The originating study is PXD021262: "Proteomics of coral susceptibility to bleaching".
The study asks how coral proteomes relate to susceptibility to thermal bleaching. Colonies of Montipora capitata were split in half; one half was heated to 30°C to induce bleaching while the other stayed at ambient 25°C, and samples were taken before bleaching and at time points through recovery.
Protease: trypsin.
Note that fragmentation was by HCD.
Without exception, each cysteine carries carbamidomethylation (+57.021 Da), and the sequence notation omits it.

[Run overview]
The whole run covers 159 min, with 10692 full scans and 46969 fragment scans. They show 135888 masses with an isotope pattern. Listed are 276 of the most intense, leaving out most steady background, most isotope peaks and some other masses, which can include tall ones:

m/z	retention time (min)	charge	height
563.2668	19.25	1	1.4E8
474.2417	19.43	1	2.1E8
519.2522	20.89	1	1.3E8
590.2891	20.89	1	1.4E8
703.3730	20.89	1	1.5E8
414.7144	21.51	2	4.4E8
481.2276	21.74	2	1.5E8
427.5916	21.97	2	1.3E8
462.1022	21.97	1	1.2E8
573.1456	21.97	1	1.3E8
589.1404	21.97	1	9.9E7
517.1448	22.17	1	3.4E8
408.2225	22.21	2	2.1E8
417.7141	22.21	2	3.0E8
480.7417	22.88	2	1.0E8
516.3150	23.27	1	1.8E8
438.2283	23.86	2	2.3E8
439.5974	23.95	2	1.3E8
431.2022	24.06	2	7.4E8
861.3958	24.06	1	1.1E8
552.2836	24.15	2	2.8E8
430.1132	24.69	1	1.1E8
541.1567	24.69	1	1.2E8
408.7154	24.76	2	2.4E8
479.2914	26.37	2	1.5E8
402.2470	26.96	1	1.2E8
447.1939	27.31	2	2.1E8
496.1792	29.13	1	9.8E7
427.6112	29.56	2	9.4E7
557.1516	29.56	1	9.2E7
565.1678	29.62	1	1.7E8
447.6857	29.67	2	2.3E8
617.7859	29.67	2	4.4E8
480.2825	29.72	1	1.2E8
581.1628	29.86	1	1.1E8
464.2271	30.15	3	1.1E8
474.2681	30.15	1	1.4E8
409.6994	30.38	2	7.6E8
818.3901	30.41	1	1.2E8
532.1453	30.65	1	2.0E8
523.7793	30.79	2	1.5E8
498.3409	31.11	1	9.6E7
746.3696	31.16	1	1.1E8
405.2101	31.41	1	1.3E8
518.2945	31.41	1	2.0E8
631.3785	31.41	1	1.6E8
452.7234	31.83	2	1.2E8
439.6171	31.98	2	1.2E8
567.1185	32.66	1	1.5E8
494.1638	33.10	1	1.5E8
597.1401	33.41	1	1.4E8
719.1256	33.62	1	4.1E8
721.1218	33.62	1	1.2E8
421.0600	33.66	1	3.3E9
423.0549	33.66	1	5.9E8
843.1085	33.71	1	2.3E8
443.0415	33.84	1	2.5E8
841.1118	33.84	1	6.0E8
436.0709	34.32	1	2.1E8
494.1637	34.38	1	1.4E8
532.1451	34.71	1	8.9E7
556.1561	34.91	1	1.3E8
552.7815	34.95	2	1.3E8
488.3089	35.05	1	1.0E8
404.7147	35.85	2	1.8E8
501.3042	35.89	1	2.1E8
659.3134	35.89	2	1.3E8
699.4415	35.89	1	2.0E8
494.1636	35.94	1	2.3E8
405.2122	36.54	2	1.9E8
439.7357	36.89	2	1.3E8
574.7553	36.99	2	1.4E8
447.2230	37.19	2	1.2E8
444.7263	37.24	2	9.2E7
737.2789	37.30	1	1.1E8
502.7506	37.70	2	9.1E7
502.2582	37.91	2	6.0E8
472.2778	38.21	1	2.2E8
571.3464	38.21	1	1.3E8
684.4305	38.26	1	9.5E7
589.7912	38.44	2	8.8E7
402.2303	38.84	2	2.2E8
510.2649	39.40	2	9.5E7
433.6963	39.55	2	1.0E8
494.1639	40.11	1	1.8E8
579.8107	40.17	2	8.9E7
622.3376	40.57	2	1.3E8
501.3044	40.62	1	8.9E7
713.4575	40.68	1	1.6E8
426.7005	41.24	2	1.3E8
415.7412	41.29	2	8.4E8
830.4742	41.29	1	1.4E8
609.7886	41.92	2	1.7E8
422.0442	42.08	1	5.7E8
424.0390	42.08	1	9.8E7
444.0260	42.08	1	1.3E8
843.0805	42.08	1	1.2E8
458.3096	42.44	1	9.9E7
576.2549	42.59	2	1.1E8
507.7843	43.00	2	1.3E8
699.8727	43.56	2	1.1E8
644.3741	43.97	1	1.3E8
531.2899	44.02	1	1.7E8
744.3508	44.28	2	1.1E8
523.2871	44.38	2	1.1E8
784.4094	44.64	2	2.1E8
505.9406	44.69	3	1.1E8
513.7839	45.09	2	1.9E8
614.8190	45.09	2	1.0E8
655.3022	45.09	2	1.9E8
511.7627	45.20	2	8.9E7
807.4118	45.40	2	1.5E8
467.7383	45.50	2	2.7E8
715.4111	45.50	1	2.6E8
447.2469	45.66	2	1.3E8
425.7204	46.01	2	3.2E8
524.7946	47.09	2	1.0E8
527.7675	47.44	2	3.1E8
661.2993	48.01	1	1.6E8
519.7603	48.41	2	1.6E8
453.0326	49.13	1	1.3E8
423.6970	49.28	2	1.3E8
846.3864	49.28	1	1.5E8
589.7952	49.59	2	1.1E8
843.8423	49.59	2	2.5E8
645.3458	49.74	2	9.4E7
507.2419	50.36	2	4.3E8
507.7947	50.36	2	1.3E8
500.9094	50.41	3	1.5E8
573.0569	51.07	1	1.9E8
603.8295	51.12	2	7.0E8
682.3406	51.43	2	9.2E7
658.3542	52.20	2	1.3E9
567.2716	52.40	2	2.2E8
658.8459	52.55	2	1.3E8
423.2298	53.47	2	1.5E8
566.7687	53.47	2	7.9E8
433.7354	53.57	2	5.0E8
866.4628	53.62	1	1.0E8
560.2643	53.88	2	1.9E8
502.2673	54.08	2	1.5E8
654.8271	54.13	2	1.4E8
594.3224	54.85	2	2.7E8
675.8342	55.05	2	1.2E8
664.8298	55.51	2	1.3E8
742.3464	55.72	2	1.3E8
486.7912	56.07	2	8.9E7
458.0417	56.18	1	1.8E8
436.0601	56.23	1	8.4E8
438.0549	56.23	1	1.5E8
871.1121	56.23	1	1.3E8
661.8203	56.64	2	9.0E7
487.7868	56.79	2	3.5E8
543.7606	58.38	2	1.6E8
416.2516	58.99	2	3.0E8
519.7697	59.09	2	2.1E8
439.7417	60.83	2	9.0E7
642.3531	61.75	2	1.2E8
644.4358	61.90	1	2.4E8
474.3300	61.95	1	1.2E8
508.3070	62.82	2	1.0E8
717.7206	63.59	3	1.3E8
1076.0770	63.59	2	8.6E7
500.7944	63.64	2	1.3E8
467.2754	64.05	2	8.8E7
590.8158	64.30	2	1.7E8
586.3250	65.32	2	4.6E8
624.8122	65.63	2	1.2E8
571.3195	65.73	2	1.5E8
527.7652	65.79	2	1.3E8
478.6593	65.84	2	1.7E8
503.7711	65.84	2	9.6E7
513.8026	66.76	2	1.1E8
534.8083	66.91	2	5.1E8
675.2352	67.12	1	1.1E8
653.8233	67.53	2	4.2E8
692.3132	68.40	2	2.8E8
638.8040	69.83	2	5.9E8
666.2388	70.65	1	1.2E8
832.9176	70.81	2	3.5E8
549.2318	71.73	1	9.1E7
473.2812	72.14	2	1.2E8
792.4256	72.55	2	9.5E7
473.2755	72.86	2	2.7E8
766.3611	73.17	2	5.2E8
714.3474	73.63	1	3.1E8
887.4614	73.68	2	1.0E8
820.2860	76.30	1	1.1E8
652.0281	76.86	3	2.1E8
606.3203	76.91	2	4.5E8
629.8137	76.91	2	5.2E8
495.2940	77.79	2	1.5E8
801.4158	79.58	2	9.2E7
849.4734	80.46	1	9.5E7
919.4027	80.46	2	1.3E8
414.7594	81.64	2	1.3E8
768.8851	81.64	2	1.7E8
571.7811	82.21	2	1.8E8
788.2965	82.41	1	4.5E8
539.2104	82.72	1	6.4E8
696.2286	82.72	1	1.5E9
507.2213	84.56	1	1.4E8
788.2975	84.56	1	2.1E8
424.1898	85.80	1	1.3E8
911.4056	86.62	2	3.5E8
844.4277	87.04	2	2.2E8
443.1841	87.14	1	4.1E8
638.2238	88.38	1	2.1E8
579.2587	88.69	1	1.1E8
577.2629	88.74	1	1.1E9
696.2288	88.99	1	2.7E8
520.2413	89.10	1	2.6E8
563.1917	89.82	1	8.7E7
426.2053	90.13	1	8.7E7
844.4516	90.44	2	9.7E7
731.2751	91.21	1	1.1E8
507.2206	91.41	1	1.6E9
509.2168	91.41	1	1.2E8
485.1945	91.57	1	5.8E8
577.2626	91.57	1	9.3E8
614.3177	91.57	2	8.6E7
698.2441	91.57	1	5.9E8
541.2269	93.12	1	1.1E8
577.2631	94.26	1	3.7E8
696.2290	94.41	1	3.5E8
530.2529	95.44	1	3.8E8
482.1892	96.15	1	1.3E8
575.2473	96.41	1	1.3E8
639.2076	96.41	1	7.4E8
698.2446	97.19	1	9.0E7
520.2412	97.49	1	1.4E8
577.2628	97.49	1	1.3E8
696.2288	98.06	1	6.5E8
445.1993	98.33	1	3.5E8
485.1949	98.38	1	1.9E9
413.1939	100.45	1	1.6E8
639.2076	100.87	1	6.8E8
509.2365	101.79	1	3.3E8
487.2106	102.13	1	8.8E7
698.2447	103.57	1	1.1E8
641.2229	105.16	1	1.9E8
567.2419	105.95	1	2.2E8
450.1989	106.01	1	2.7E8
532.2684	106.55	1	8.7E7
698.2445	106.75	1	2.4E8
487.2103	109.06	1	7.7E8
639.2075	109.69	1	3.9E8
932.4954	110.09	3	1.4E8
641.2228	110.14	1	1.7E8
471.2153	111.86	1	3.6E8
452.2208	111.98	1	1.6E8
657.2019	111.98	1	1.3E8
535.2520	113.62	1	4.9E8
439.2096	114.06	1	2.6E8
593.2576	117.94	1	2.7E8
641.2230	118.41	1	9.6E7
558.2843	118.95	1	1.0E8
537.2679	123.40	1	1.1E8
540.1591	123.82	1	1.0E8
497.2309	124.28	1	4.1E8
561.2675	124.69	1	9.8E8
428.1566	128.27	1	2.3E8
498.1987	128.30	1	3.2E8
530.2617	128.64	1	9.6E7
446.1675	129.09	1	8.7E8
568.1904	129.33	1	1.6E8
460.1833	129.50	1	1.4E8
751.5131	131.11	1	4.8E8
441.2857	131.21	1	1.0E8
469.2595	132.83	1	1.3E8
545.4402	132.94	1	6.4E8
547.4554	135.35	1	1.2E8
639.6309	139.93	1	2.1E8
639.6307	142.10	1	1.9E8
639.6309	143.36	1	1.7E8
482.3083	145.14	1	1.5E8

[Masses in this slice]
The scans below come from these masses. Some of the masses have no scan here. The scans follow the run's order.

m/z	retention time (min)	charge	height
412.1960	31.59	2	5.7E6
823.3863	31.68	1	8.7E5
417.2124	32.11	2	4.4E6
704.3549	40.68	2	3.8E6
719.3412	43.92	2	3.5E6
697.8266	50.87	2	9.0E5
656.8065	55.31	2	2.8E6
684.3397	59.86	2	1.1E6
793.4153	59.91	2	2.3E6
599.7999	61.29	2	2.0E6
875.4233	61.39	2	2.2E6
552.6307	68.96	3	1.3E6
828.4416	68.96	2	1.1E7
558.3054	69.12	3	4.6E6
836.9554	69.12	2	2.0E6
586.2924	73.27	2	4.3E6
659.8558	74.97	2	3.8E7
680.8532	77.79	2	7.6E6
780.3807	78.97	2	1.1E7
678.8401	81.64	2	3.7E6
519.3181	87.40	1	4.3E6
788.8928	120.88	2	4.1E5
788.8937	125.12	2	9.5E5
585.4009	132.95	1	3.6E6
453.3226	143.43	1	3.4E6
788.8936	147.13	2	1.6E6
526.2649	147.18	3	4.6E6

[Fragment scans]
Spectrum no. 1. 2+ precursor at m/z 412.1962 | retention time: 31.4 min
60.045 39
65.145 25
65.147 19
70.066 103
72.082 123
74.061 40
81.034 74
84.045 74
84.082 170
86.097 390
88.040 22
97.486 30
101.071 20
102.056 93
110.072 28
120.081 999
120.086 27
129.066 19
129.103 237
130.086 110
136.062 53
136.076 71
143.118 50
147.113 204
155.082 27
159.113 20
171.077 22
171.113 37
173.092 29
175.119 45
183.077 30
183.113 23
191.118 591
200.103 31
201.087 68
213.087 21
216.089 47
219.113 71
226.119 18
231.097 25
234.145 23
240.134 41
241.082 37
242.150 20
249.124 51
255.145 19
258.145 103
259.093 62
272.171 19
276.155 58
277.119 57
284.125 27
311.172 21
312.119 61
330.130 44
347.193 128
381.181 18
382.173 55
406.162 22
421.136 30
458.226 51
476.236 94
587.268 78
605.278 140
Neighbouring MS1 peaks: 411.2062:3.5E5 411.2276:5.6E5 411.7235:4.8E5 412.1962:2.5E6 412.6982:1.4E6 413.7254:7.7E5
Top candidate: AFEEAEK
Confidence: fairly confident, 85%
Fragment matches:
147.113 → y1
276.155 → y2
347.193 → y3
476.236 → y4
605.278 → y5
219.113 → b2
129.103 → y1-H2O
130.086 → y1-NH3
258.145 → y2-H2O
458.226 → y4-H2O
587.268 → y5-H2O
191.118 → a2
173.092 → EA-CO internal
183.077 → EA-H2O internal
201.087 → EA internal
231.097 → EE-CO internal
241.082 → EE-H2O internal
249.124 → FE-CO internal
259.093 → EE internal
277.119 → FE internal
312.119 → EEA-H2O internal
330.130 → EEA internal
406.162 → FEE internal
84.045 → immonium E-H2O
84.082 → immonium K-NH3
102.056 → immonium E
120.081 → immonium F

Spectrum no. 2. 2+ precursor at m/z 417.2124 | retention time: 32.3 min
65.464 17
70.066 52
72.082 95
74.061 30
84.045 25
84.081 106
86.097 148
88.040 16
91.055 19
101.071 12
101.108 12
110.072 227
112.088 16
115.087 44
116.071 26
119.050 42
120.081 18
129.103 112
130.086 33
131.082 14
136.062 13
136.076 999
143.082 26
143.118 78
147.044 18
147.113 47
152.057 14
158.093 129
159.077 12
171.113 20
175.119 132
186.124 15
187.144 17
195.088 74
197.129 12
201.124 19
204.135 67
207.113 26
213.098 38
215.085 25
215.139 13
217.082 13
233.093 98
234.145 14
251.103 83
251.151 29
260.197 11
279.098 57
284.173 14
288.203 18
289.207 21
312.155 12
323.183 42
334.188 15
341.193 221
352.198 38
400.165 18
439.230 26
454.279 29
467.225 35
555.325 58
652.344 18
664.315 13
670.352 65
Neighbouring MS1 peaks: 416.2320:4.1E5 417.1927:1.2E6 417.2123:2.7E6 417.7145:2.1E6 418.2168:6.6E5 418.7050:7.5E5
Top candidate: YDTIHGK
Confidence: confident, 99%
Fragment matches:
147.113 → y1
204.135 → y2
341.193 → y3
454.279 → y4
555.325 → y5
670.352 → y6
279.098 → b2
129.103 → y1-H2O
130.086 → y1-NH3
186.124 → y2-H2O
323.183 → y3-H2O
652.344 → y6-H2O
251.103 → a2
187.144 → TI-CO internal
195.088 → HG internal
197.129 → TI-H2O internal
215.139 → TI internal
217.082 → DT internal
251.151 → IH internal
334.188 → TIH-H2O internal
352.198 → TIH internal
467.225 → DTIH internal
74.061 → immonium T
84.081 → immonium K-NH3
86.097 → immonium L/I
88.040 → immonium D
101.108 → immonium K
110.072 → immonium H
136.076 → immonium Y

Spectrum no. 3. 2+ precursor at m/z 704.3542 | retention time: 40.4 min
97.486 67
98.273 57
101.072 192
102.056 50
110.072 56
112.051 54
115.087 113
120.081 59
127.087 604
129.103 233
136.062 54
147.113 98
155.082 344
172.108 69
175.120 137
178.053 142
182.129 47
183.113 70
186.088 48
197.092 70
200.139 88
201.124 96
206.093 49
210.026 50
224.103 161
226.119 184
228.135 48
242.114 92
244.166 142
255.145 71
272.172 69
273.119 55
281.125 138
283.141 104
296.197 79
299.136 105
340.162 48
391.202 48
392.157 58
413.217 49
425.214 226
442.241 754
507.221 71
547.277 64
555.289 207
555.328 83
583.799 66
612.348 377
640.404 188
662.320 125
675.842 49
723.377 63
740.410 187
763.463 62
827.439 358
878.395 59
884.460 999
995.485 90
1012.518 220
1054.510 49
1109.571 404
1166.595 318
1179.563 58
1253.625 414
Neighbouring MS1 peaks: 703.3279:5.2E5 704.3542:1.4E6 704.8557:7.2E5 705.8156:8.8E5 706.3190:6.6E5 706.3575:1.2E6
Top candidate: GPSGPQGSQGLP(ox)GPR
Confidence: leaning, 75%
Fragment matches:
175.120 → y1
272.172 → y2
442.241 → y4
555.328 → y5
612.348 → y6
740.410 → y7
827.439 → y8
884.460 → y9
1012.518 → y10
1109.571 → y11
555.289 → y11++
1166.595 → y12
583.799 → y12++
1253.625 → y13
675.842 → y14++
155.082 → b2
242.114 → b3
299.136 → b4
255.145 → y2-NH3
425.214 → y4-NH3
723.377 → y7-NH3
995.485 → y10-NH3
224.103 → b3-H2O
281.125 → b4-H2O
507.221 → b6-NH3
127.087 → a2
186.088 → QG internal
226.119 → PQ internal
273.119 → QGS internal
283.141 → GPQ internal
340.162 → GPQG internal
101.072 → immonium Q

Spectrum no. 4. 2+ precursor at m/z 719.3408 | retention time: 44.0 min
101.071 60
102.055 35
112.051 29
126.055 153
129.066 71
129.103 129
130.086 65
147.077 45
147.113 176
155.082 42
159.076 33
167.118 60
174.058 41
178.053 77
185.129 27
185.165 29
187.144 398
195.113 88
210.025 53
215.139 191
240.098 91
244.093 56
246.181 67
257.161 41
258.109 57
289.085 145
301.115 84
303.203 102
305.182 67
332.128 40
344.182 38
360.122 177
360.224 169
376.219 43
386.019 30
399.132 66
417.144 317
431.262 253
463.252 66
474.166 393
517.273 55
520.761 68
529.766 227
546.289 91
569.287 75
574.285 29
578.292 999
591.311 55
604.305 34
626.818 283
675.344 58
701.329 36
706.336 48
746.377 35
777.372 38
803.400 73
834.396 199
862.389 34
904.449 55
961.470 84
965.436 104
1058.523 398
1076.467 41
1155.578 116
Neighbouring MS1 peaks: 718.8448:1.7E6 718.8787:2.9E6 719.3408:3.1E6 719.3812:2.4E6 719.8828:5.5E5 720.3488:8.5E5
Top candidate: TLEQMGADQSASAK isolated at M+1
Confidence: confident, 99%
Fragment matches:
147.113 → y1
305.182 → y3
376.219 → y4
463.252 → y5
591.311 → y6
706.336 → y7
777.372 → y8
834.396 → y9
965.436 → y10
215.139 → b2
344.182 → b3
129.103 → y1-H2O
130.086 → y1-NH3
574.285 → y6-NH3
1076.467 → y11-NH3
187.144 → a2
244.093 → GAD internal
101.071 → immonium Q
102.055 → immonium E

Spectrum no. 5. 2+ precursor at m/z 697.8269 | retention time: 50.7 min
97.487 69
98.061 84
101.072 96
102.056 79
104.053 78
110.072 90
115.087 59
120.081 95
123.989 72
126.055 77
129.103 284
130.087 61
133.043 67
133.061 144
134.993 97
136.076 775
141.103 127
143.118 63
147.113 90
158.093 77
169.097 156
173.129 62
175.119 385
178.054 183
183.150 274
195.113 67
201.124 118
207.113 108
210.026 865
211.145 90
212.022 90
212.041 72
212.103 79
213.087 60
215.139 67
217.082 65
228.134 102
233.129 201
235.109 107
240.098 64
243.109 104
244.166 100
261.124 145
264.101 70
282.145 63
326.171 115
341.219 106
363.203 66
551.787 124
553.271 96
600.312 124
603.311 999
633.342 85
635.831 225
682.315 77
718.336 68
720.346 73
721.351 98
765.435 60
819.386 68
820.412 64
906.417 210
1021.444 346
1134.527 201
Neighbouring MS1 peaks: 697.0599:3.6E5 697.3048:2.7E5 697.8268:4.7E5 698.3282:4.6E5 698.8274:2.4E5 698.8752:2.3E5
Top candidate: YPLN(deam)STDPTTER
Confidence: confident, 99%
Fragment matches:
175.119 → y1
603.311 → y5
718.336 → y6
819.386 → y7
906.417 → y8
1021.444 → y9
1134.527 → y10
261.124 → b2
158.093 → y1-NH3
233.129 → a2
326.171 → PLN(deam) internal
102.056 → immonium E
136.076 → immonium Y

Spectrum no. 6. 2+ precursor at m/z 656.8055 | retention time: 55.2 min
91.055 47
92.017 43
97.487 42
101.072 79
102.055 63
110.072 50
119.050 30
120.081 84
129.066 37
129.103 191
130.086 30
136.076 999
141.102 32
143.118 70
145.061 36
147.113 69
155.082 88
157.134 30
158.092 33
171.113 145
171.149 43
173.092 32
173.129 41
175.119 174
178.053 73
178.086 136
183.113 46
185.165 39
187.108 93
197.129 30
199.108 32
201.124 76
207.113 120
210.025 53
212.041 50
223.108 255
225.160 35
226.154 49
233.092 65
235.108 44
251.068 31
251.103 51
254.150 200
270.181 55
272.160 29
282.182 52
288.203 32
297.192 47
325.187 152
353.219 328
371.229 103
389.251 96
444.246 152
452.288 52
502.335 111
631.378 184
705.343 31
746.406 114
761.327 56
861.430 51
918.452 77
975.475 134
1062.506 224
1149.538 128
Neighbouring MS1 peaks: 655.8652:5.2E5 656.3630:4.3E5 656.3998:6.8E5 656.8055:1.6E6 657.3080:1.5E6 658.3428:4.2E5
Top candidate: YSSGGDDEITLR
Confidence: confident, 99%
Fragment matches:
175.119 → y1
288.203 → y2
389.251 → y3
502.335 → y4
631.378 → y5
746.406 → y6
861.430 → y7
918.452 → y8
975.475 → y9
1062.506 → y10
1149.538 → y11
251.103 → b2
158.092 → y1-NH3
233.092 → b2-H2O
223.108 → a2
145.061 → SG internal
102.055 → immonium E
136.076 → immonium Y

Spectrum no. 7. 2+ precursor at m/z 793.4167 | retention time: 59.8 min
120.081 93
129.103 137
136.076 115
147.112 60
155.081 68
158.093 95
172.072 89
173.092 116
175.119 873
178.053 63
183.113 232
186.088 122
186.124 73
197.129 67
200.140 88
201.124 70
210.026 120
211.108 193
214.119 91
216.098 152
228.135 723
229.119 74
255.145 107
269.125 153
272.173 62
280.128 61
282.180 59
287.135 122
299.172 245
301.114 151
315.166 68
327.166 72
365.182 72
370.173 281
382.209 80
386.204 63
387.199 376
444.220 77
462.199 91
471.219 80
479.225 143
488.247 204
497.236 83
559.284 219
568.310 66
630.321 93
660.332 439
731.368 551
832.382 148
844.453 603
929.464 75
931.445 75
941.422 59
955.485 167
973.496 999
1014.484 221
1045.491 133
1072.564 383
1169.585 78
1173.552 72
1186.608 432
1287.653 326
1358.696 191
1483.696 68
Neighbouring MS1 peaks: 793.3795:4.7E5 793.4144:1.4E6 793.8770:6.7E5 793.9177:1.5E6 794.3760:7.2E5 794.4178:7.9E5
Top candidate: LNATNVELATATPDR
Confidence: confident, 99%
Fragment matches:
175.119 → y1
387.199 → y3
488.247 → y4
559.284 → y5
660.332 → y6
731.368 → y7
844.453 → y8
973.496 → y9
1072.564 → y10
1186.608 → y11
1287.653 → y12
1358.696 → y13
228.135 → b2
299.172 → b3
158.093 → y1-NH3
370.173 → y3-NH3
471.219 → y4-NH3
955.485 → y9-H2O
1169.585 → y11-NH3
211.108 → b2-NH3
382.209 → b4-H2O
497.236 → b5-NH3
200.140 → a2
155.081 → AT-H2O internal
173.092 → AT internal
186.088 → NA internal
186.124 → NV-CO internal
201.124 → VE-CO internal
214.119 → NV internal
216.098 → TN internal
229.119 → VE internal
269.125 → NAT-H2O internal
287.135 → NAT internal
315.166 → TNV internal
386.204 → ATNV internal

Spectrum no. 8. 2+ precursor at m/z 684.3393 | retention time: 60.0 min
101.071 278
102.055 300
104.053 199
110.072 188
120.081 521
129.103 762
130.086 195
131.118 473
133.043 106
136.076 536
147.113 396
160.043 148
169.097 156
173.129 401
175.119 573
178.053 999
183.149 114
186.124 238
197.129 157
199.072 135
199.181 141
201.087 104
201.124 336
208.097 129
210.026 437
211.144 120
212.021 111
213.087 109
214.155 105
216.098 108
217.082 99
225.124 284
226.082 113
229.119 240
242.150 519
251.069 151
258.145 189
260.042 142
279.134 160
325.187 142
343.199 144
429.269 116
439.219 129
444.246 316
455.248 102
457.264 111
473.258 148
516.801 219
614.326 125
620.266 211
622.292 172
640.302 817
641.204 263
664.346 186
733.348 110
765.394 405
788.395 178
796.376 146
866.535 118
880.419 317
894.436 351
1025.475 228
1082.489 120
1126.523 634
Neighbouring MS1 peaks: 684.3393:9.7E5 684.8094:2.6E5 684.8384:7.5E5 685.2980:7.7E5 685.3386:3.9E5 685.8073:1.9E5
Top candidate: LQTMETGTAM(ox)IR
Confidence: fairly confident, 95%
Fragment matches:
175.119 → y1
664.346 → y6
765.394 → y7
894.436 → y8
1025.475 → y9
1126.523 → y10
242.150 → b2
343.199 → b3
225.124 → b2-NH3
325.187 → b3-H2O
214.155 → a2
101.071 → immonium Q
102.055 → immonium E
104.053 → immonium M

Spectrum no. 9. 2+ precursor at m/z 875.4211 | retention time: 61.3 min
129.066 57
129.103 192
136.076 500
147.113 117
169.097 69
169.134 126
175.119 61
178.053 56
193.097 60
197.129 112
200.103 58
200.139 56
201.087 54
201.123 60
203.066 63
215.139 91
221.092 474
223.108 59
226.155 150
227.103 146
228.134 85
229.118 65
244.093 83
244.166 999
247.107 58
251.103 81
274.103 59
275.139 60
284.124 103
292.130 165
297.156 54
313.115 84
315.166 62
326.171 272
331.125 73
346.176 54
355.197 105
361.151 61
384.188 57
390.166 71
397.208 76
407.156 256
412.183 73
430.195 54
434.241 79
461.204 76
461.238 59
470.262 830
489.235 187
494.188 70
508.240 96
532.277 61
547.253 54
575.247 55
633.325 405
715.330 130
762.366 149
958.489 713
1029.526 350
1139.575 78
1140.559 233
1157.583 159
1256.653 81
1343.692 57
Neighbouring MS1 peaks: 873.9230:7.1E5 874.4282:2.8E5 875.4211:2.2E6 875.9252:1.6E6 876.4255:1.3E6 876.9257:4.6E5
Top candidate: unidentified

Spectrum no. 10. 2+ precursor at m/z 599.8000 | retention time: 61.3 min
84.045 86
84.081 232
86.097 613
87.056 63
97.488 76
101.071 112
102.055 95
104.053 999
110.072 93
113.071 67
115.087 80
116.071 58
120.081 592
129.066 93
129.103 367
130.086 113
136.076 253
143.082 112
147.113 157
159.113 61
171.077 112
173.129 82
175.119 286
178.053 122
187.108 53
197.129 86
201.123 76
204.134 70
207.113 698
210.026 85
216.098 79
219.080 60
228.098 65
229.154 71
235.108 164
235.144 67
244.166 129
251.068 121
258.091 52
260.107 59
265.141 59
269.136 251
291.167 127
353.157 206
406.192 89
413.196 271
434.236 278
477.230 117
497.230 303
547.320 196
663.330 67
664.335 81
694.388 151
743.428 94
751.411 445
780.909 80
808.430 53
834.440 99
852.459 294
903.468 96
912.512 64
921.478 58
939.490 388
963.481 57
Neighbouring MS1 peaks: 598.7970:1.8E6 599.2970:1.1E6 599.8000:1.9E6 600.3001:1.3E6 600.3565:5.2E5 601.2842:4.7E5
Top candidate: AGMSTGFISTAR
Confidence: confident, 99%
Fragment matches:
175.119 → y1
434.236 → y4
547.320 → y5
694.388 → y6
751.411 → y7
852.459 → y8
939.490 → y9
129.066 → b2
260.107 → b3
834.440 → y8-H2O
921.478 → y9-H2O
101.071 → a2
173.129 → IS-CO internal
201.123 → IS internal
219.080 → MS internal
86.097 → immonium L/I
104.053 → immonium M
120.081 → immonium F

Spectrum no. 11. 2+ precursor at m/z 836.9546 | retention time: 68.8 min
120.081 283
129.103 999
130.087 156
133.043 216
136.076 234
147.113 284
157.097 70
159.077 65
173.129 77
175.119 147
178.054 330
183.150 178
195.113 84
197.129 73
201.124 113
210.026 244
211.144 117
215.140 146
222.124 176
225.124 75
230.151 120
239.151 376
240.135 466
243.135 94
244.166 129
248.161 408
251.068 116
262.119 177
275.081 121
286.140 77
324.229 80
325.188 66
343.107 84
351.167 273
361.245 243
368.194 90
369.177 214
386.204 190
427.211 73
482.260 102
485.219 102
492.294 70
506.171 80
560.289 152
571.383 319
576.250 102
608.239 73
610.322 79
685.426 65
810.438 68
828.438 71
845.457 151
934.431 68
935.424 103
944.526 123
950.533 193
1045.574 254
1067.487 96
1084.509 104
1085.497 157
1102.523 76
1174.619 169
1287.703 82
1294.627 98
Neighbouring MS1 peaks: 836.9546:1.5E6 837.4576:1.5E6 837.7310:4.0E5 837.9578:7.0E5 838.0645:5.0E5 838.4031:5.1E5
Top candidate: QKELESICNPIITK
Confidence: confident, 99%
Fragment matches:
147.113 → y1
248.161 → y2
361.245 → y3
571.383 → y5
685.426 → y6
845.457 → y7
1045.574 → y9
1174.619 → y10
1287.703 → y11
386.204 → b3
1102.523 → b9
129.103 → y1-H2O
130.087 → y1-NH3
230.151 → y2-H2O
239.151 → b2-H2O
240.135 → b2-NH3
368.194 → b3-H2O
369.177 → b3-NH3
482.260 → b4-NH3
610.322 → b5-H2O
810.438 → b7-H2O
1084.509 → b9-H2O
1085.497 → b9-NH3
173.129 → SI-CO internal
183.150 → PI-CO internal
197.129 → IT-H2O internal
201.124 → SI internal
211.144 → PI internal
215.140 → IT internal
225.124 → EL-H2O internal
243.135 → EL internal
275.081 → CN internal
324.229 → PII internal
325.188 → NPI internal
485.219 → ICNP internal
133.043 → immonium C(cam)

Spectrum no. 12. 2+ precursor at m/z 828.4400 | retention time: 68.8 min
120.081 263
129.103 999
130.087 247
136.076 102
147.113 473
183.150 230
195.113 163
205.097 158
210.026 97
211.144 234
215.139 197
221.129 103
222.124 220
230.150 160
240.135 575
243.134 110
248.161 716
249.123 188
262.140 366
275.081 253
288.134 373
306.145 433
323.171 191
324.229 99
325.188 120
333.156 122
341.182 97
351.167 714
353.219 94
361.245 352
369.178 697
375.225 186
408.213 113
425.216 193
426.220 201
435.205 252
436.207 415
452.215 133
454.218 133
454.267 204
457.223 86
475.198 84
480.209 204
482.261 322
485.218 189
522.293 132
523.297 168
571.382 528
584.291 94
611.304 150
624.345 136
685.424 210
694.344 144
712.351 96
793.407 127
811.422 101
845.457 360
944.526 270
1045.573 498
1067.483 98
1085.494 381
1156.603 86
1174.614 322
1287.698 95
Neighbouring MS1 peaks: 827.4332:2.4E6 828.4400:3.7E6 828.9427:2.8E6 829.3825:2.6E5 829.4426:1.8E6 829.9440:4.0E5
Relative to scan 11, the neutral mass is about 17.03 Da lighter. The peaks in common include that scan's y2, y3, y5, y6, y7, y9, y10 and y11. Shifted by that mass: that scan's b3 to 369.178, b9 to 1085.494.
Top candidate: (pyro)-QKELESICNPIITK
Confidence: confident, 99%
Fragment matches:
147.113 → y1
248.161 → y2
361.245 → y3
571.382 → y5
685.424 → y6
845.457 → y7
1045.573 → y9
1174.614 → y10
1287.698 → y11
240.135 → b2
369.178 → b3
482.261 → b4
611.304 → b5
811.422 → b7
1085.494 → b9
129.103 → y1-H2O
130.087 → y1-NH3
230.150 → y2-H2O
1156.603 → y10-H2O
222.124 → b2-H2O
351.167 → b3-H2O
793.407 → b7-H2O
1067.483 → b9-H2O
341.182 → a3
454.267 → a4
183.150 → PI-CO internal
211.144 → PI internal
215.139 → IT internal
243.134 → EL internal
275.081 → CN internal
324.229 → PII internal
325.188 → NPI internal
475.198 → SICN internal
485.218 → ICNP internal

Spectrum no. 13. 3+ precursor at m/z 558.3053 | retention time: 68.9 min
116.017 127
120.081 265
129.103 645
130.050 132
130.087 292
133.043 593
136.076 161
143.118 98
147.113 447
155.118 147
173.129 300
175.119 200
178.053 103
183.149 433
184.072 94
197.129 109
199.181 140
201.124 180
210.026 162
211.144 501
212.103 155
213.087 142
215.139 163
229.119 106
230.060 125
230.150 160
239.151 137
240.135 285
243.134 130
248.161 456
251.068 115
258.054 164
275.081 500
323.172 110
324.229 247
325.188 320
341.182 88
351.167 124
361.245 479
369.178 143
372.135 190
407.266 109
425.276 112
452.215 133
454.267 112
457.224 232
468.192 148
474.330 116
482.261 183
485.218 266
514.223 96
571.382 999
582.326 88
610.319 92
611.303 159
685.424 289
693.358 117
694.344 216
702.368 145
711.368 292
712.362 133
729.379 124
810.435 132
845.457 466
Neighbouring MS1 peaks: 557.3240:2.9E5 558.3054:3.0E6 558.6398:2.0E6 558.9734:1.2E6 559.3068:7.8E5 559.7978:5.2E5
Same neutral mass as scan 11, in a different charge state and at about the same time. Recurring here: scan 11's y1, y2, y3, y5, y6 and y7.
Top candidate: QKELESICNPIITK
Confidence: confident, 99%
Fragment matches:
147.113 → y1
248.161 → y2
361.245 → y3
474.330 → y4
571.382 → y5
685.424 → y6
845.457 → y7
129.103 → y1-H2O
130.087 → y1-NH3
230.150 → y2-H2O
239.151 → b2-H2O
240.135 → b2-NH3
120.081 → b2-H2O++
369.178 → b3-NH3
482.261 → b4-NH3
610.319 → b5-H2O
611.303 → b5-NH3
810.435 → b7-H2O
324.229 → PII internal
325.188 → NPI internal
372.135 → CNP internal
425.276 → PIIT internal
485.218 → ICNP internal
133.043 → immonium C(cam)

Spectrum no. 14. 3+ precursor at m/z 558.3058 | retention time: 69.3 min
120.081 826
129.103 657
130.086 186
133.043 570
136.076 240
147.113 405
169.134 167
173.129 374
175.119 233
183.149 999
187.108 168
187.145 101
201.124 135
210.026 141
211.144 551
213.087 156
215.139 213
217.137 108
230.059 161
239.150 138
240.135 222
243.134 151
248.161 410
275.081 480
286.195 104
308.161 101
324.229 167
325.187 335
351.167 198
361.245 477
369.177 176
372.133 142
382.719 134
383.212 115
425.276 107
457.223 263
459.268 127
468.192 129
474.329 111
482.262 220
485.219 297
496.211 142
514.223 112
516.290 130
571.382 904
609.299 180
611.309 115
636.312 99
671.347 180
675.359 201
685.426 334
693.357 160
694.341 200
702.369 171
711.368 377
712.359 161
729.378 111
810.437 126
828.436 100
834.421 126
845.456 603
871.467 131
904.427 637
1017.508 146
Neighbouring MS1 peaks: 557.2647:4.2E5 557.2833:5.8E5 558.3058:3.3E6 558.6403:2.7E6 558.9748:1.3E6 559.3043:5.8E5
Same neutral mass as scan 11, at another charge and at about the same time. Shared peaks include that scan's y1, y2, y3, y5, y6 and y7.
Top candidate: QKELESICNPIITK
Confidence: confident, 99%
Fragment matches:
147.113 → y1
248.161 → y2
361.245 → y3
474.329 → y4
571.382 → y5
286.195 → y5++
685.426 → y6
845.456 → y7
129.103 → y1-H2O
130.086 → y1-NH3
239.150 → b2-H2O
240.135 → b2-NH3
369.177 → b3-NH3
482.262 → b4-NH3
611.309 → b5-NH3
810.437 → b7-H2O
324.229 → PII internal
325.187 → NPI internal
372.133 → CNP internal
425.276 → PIIT internal
485.219 → ICNP internal
133.043 → immonium C(cam)

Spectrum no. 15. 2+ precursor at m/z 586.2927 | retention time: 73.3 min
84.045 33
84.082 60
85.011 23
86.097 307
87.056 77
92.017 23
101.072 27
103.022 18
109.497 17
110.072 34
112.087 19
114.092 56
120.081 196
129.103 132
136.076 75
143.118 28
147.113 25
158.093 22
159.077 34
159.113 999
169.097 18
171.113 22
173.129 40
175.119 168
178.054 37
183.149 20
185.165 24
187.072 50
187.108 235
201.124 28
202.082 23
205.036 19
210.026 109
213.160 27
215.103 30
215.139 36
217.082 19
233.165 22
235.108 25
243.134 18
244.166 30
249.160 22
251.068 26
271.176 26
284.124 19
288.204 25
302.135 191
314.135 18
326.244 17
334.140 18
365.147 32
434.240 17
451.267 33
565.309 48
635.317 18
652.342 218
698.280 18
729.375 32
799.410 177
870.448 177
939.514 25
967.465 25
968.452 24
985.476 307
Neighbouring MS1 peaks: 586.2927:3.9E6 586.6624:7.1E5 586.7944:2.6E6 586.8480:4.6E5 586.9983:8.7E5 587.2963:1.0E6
Top candidate: not identified

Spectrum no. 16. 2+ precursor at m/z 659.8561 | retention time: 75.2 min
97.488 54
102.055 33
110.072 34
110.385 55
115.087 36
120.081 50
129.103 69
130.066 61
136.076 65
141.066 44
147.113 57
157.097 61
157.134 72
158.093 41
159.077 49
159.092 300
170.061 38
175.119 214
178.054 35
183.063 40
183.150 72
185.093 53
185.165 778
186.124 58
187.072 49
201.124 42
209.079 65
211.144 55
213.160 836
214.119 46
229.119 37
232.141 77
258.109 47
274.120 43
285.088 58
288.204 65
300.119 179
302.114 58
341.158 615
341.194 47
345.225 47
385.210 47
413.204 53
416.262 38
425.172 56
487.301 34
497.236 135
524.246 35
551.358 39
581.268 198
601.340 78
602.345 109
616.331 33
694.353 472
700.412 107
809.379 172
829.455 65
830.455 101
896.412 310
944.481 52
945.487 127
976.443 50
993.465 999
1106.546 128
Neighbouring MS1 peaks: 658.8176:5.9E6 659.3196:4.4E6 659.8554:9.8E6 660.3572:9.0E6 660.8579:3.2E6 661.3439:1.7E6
Top candidate: LVIPSDLGYGER
Confidence: confident, 99%
Fragment matches:
175.119 → y1
524.246 → y4
581.268 → y5
694.353 → y6
809.379 → y7
896.412 → y8
993.465 → y9
497.236 → y9++
1106.546 → y10
213.160 → b2
158.093 → y1-NH3
976.443 → y9-NH3
185.165 → a2
157.097 → PS-CO internal
159.077 → GE-CO internal
183.150 → IP-CO internal
185.093 → PS internal
187.072 → GE internal
201.124 → DL-CO internal
211.144 → IP internal
229.119 → DL internal
300.119 → PSD internal
413.204 → IPSD internal
102.055 → immonium E
136.076 → immonium Y

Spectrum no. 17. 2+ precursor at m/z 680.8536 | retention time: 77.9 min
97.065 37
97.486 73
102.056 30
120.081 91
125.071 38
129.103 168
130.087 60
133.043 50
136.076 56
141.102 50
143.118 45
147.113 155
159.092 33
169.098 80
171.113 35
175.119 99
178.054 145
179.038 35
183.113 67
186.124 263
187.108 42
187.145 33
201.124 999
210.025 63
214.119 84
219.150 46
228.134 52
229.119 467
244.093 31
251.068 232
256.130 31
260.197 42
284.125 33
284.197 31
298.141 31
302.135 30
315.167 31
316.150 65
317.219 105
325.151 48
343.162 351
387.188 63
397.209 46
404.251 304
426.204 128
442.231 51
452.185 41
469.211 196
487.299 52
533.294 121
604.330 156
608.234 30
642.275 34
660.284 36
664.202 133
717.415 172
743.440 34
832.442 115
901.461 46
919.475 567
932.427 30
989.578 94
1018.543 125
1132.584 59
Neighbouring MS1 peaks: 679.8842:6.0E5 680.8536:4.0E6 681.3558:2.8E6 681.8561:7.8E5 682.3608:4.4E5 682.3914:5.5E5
Top candidate: DLNVSDLAESGLK
Confidence: confident, 99%
Fragment matches:
147.113 → y1
260.197 → y2
317.219 → y3
404.251 → y4
533.294 → y5
604.330 → y6
717.415 → y7
832.442 → y8
919.475 → y9
1018.543 → y10
1132.584 → y11
229.119 → b2
343.162 → b3
442.231 → b4
129.103 → y1-H2O
130.087 → y1-NH3
901.461 → y9-H2O
325.151 → b3-H2O
201.124 → a2
315.167 → a3
143.118 → GL-CO internal
169.098 → VS-H2O internal
171.113 → GL internal
186.124 → NV-CO internal
187.108 → VS internal
214.119 → NV internal
228.134 → LN internal
284.125 → VSD-H2O internal
298.141 → SDL-H2O internal
302.135 → VSD internal
316.150 → SDL internal
387.188 → SDLA internal
102.056 → immonium E

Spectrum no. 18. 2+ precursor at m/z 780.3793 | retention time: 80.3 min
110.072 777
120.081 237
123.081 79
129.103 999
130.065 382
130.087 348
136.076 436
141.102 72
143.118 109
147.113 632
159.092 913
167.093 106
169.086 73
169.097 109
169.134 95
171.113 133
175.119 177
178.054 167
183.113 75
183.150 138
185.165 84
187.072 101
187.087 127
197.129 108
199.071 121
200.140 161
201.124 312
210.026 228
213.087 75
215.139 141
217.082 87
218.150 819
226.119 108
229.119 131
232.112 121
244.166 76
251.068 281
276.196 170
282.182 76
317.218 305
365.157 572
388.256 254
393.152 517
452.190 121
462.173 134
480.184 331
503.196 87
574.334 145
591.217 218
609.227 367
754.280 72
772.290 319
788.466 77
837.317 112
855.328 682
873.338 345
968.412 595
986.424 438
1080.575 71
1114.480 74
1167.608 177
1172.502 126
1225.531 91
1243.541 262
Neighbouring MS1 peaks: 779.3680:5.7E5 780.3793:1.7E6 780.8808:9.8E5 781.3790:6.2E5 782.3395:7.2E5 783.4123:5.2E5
Top candidate: TN(-nh3)GHSEYTLWAVAK
Confidence: leaning, 70%
Fragment matches:
147.113 → y1
218.150 → y2
317.218 → y3
388.256 → y4
574.334 → y5
788.466 → y7
1080.575 → y9
1167.608 → y10
199.071 → b2
393.152 → b4
480.184 → b5
609.227 → b6
772.290 → b7
873.338 → b8
986.424 → b9
1172.502 → b10
1243.541 → b11
129.103 → y1-H2O
130.087 → y1-NH3
200.140 → y2-H2O
201.124 → y2-NH3
462.173 → b5-H2O
591.217 → b6-H2O
754.280 → b7-H2O
855.328 → b8-H2O
968.412 → b9-H2O
1225.531 → b11-H2O
365.157 → a4
452.190 → a5
143.118 → AV-CO internal
171.113 → AV internal
197.129 → TL-H2O internal
215.139 → TL internal
217.082 → SE internal
110.072 → immonium H
136.076 → immonium Y
159.092 → immonium W

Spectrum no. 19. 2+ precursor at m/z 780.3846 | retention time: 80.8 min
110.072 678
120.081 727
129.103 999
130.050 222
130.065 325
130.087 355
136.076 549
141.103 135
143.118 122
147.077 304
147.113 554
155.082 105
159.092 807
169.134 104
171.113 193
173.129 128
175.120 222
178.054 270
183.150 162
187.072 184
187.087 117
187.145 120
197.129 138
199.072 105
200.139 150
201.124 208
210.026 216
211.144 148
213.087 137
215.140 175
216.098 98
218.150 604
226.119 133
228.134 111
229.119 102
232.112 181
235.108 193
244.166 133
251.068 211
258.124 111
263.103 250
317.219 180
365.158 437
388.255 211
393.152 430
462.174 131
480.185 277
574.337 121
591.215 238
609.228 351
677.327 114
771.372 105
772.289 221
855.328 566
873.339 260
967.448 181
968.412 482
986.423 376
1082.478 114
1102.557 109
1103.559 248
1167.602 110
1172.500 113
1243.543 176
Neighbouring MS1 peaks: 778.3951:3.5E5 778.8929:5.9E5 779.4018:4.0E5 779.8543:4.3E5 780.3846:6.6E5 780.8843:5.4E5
Top candidate: TN(-nh3)GHSEYTLWAVAK
Confidence: doubtful, 35%
Fragment matches:
147.113 → y1
218.150 → y2
317.219 → y3
388.255 → y4
574.337 → y5
1167.602 → y10
199.072 → b2
393.152 → b4
480.185 → b5
609.228 → b6
772.289 → b7
873.339 → b8
986.423 → b9
1172.500 → b10
1243.543 → b11
129.103 → y1-H2O
130.087 → y1-NH3
200.139 → y2-H2O
201.124 → y2-NH3
462.174 → b5-H2O
591.215 → b6-H2O
855.328 → b8-H2O
968.412 → b9-H2O
365.158 → a4
771.372 → parent-H2O++
143.118 → AV-CO internal
171.113 → AV internal
187.145 → TL-CO internal
197.129 → TL-H2O internal
215.140 → TL internal
258.124 → WA internal
110.072 → immonium H
136.076 → immonium Y
159.092 → immonium W

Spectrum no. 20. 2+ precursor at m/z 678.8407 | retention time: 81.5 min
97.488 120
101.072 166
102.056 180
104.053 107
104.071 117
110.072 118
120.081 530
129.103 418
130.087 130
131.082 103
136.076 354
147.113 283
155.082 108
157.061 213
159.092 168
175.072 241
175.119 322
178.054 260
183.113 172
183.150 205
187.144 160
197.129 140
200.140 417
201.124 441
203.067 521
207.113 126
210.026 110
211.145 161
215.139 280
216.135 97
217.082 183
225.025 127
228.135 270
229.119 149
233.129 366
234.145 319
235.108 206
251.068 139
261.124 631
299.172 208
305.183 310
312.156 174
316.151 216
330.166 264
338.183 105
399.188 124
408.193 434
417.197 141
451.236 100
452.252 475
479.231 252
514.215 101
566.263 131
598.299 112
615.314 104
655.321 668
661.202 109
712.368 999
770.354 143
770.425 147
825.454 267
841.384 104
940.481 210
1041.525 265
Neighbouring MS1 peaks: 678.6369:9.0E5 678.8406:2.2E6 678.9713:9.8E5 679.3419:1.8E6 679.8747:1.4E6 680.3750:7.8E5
Top candidate: SDITDLPYFASK
Confidence: confident, 99%
Fragment matches:
147.113 → y1
234.145 → y2
305.183 → y3
452.252 → y4
615.314 → y5
712.368 → y6
825.454 → y7
940.481 → y8
1041.525 → y9
203.067 → b2
316.151 → b3
417.197 → b4
129.103 → y1-H2O
130.087 → y1-NH3
216.135 → y2-H2O
399.188 → b4-H2O
514.215 → b5-H2O
175.072 → a2
312.156 → DIT-H2O internal
330.166 → DIT internal
408.193 → PYF internal
479.231 → PYFA internal
566.263 → PYFAS internal
120.081 → immonium F
136.076 → immonium Y

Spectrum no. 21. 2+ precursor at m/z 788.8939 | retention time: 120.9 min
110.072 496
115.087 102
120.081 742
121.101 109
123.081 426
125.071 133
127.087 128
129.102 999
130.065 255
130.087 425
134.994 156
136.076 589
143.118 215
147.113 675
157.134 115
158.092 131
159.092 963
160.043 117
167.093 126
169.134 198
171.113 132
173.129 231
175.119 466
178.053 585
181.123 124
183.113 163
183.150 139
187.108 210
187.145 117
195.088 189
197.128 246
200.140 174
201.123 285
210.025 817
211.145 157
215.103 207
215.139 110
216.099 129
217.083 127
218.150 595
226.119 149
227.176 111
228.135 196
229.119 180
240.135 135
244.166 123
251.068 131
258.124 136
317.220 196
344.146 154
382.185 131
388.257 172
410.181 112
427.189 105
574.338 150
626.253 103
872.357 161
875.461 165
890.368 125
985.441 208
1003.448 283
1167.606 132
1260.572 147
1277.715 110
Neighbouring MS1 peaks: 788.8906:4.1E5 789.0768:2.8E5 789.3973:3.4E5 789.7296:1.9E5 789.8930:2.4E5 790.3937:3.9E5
Top candidate: TNGHSEYTLWAVAK
Confidence: confident, 99%
Fragment matches:
147.113 → y1
218.150 → y2
317.220 → y3
388.257 → y4
574.338 → y5
1167.606 → y10
216.099 → b2
410.181 → b4
626.253 → b6
890.368 → b8
1003.448 → b9
1260.572 → b11
129.102 → y1-H2O
130.087 → y1-NH3
200.140 → y2-H2O
201.123 → y2-NH3
872.357 → b8-H2O
985.441 → b9-H2O
382.185 → a4
110.072 → immonium H
136.076 → immonium Y
159.092 → immonium W

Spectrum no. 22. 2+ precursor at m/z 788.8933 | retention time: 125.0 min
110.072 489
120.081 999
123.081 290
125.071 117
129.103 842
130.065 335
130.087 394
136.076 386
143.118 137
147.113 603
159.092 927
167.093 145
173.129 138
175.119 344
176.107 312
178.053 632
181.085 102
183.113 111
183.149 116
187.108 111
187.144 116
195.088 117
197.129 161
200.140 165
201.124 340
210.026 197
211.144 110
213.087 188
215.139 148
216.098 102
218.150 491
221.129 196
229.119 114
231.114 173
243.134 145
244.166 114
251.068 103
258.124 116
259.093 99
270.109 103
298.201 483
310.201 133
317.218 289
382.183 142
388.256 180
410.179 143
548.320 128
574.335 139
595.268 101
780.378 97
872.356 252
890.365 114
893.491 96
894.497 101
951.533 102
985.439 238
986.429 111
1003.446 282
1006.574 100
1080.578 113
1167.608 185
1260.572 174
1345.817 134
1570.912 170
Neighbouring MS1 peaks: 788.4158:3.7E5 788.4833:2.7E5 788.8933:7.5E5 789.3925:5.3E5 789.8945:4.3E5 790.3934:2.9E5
The same precursor as scan 21, but 4 min later. Shared peaks include that scan's b9, b11, y1, y2, y3, y4, y5 and y10.
Top candidate: TNGHSEYTLWAVAK
Confidence: confident, 99%
Fragment matches:
147.113 → y1
218.150 → y2
317.218 → y3
388.256 → y4
574.335 → y5
951.533 → y8
1080.578 → y9
1167.608 → y10
216.098 → b2
410.179 → b4
890.365 → b8
1003.446 → b9
595.268 → b10++
1260.572 → b11
129.103 → y1-H2O
130.087 → y1-NH3
200.140 → y2-H2O
201.124 → y2-NH3
872.356 → b8-H2O
985.439 → b9-H2O
986.429 → b9-NH3
382.183 → a4
780.378 → parent-NH3++
167.093 → GH-CO internal
187.144 → TL-CO internal
195.088 → GH internal
197.129 → TL-H2O internal
215.139 → TL internal
258.124 → WA internal
110.072 → immonium H
136.076 → immonium Y
159.092 → immonium W

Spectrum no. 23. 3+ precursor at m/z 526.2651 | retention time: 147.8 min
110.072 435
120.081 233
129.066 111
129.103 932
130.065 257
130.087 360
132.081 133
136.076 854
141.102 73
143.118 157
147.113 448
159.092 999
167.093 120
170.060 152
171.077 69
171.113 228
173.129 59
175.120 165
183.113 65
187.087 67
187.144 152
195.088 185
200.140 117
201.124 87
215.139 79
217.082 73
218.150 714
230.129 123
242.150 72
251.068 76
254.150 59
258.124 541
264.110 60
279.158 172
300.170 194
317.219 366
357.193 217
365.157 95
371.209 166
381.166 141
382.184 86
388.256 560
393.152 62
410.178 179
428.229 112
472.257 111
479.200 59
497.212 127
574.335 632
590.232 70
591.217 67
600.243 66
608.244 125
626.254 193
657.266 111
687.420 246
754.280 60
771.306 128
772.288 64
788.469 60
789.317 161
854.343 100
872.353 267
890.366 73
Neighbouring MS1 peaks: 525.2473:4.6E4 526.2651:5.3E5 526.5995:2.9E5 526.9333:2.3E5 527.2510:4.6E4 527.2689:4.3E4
Same neutral mass as scan 21, at another charge, but 27 min later. The peaks in common include that scan's b4, b6, b8, y1, y2, y3, y4 and y5.
Top candidate: TNGHSEYTLWAVAK
Confidence: confident, 99%
Fragment matches:
147.113 → y1
218.150 → y2
317.219 → y3
388.256 → y4
574.335 → y5
687.420 → y6
788.469 → y7
410.178 → b4
497.212 → b5
626.254 → b6
789.317 → b7
890.366 → b8
129.103 → y1-H2O
130.087 → y1-NH3
200.140 → y2-H2O
201.124 → y2-NH3
279.158 → y5-NH3++
393.152 → b4-NH3
479.200 → b5-H2O
608.244 → b6-H2O
771.306 → b7-H2O
772.288 → b7-NH3
872.353 → b8-H2O
382.184 → a4
143.118 → AV-CO internal
167.093 → GH-CO internal
171.113 → AV internal
187.144 → TL-CO internal
195.088 → GH internal
215.139 → TL internal
217.082 → SE internal
230.129 → WA-CO internal
242.150 → AVA internal
258.124 → WA internal
300.170 → LW internal
357.193 → WAV internal
371.209 → LWA internal
428.229 → WAVA internal
472.257 → TLWA internal
110.072 → immonium H
136.076 → immonium Y
159.092 → immonium W

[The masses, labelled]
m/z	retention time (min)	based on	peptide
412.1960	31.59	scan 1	AFEEAEK
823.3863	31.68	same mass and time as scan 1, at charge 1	AFEEAEK
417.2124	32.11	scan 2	YDTIHGK
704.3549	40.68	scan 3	GPSGPQGSQGLP(ox)GPR (uncertain)
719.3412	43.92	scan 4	TLEQMGADQSASAK isolated at M+1
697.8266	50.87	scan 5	YPLN(deam)STDPTTER
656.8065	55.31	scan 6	YSSGGDDEITLR
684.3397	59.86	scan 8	LQTMETGTAM(ox)IR
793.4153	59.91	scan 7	LNATNVELATATPDR
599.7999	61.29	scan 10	AGMSTGFISTAR
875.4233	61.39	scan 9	unknown
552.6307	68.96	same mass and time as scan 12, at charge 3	(pyro)-QKELESICNPIITK
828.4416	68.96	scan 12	(pyro)-QKELESICNPIITK
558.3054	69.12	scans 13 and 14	QKELESICNPIITK
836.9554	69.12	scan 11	QKELESICNPIITK
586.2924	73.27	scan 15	unknown
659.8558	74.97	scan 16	LVIPSDLGYGER
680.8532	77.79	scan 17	DLNVSDLAESGLK
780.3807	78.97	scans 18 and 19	TN(-nh3)GHSEYTLWAVAK (uncertain)
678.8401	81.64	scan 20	SDITDLPYFASK
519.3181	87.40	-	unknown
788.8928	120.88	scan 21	TNGHSEYTLWAVAK
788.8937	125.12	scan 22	TNGHSEYTLWAVAK
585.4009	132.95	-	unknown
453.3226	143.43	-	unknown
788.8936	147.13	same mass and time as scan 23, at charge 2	TNGHSEYTLWAVAK
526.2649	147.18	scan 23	TNGHSEYTLWAVAK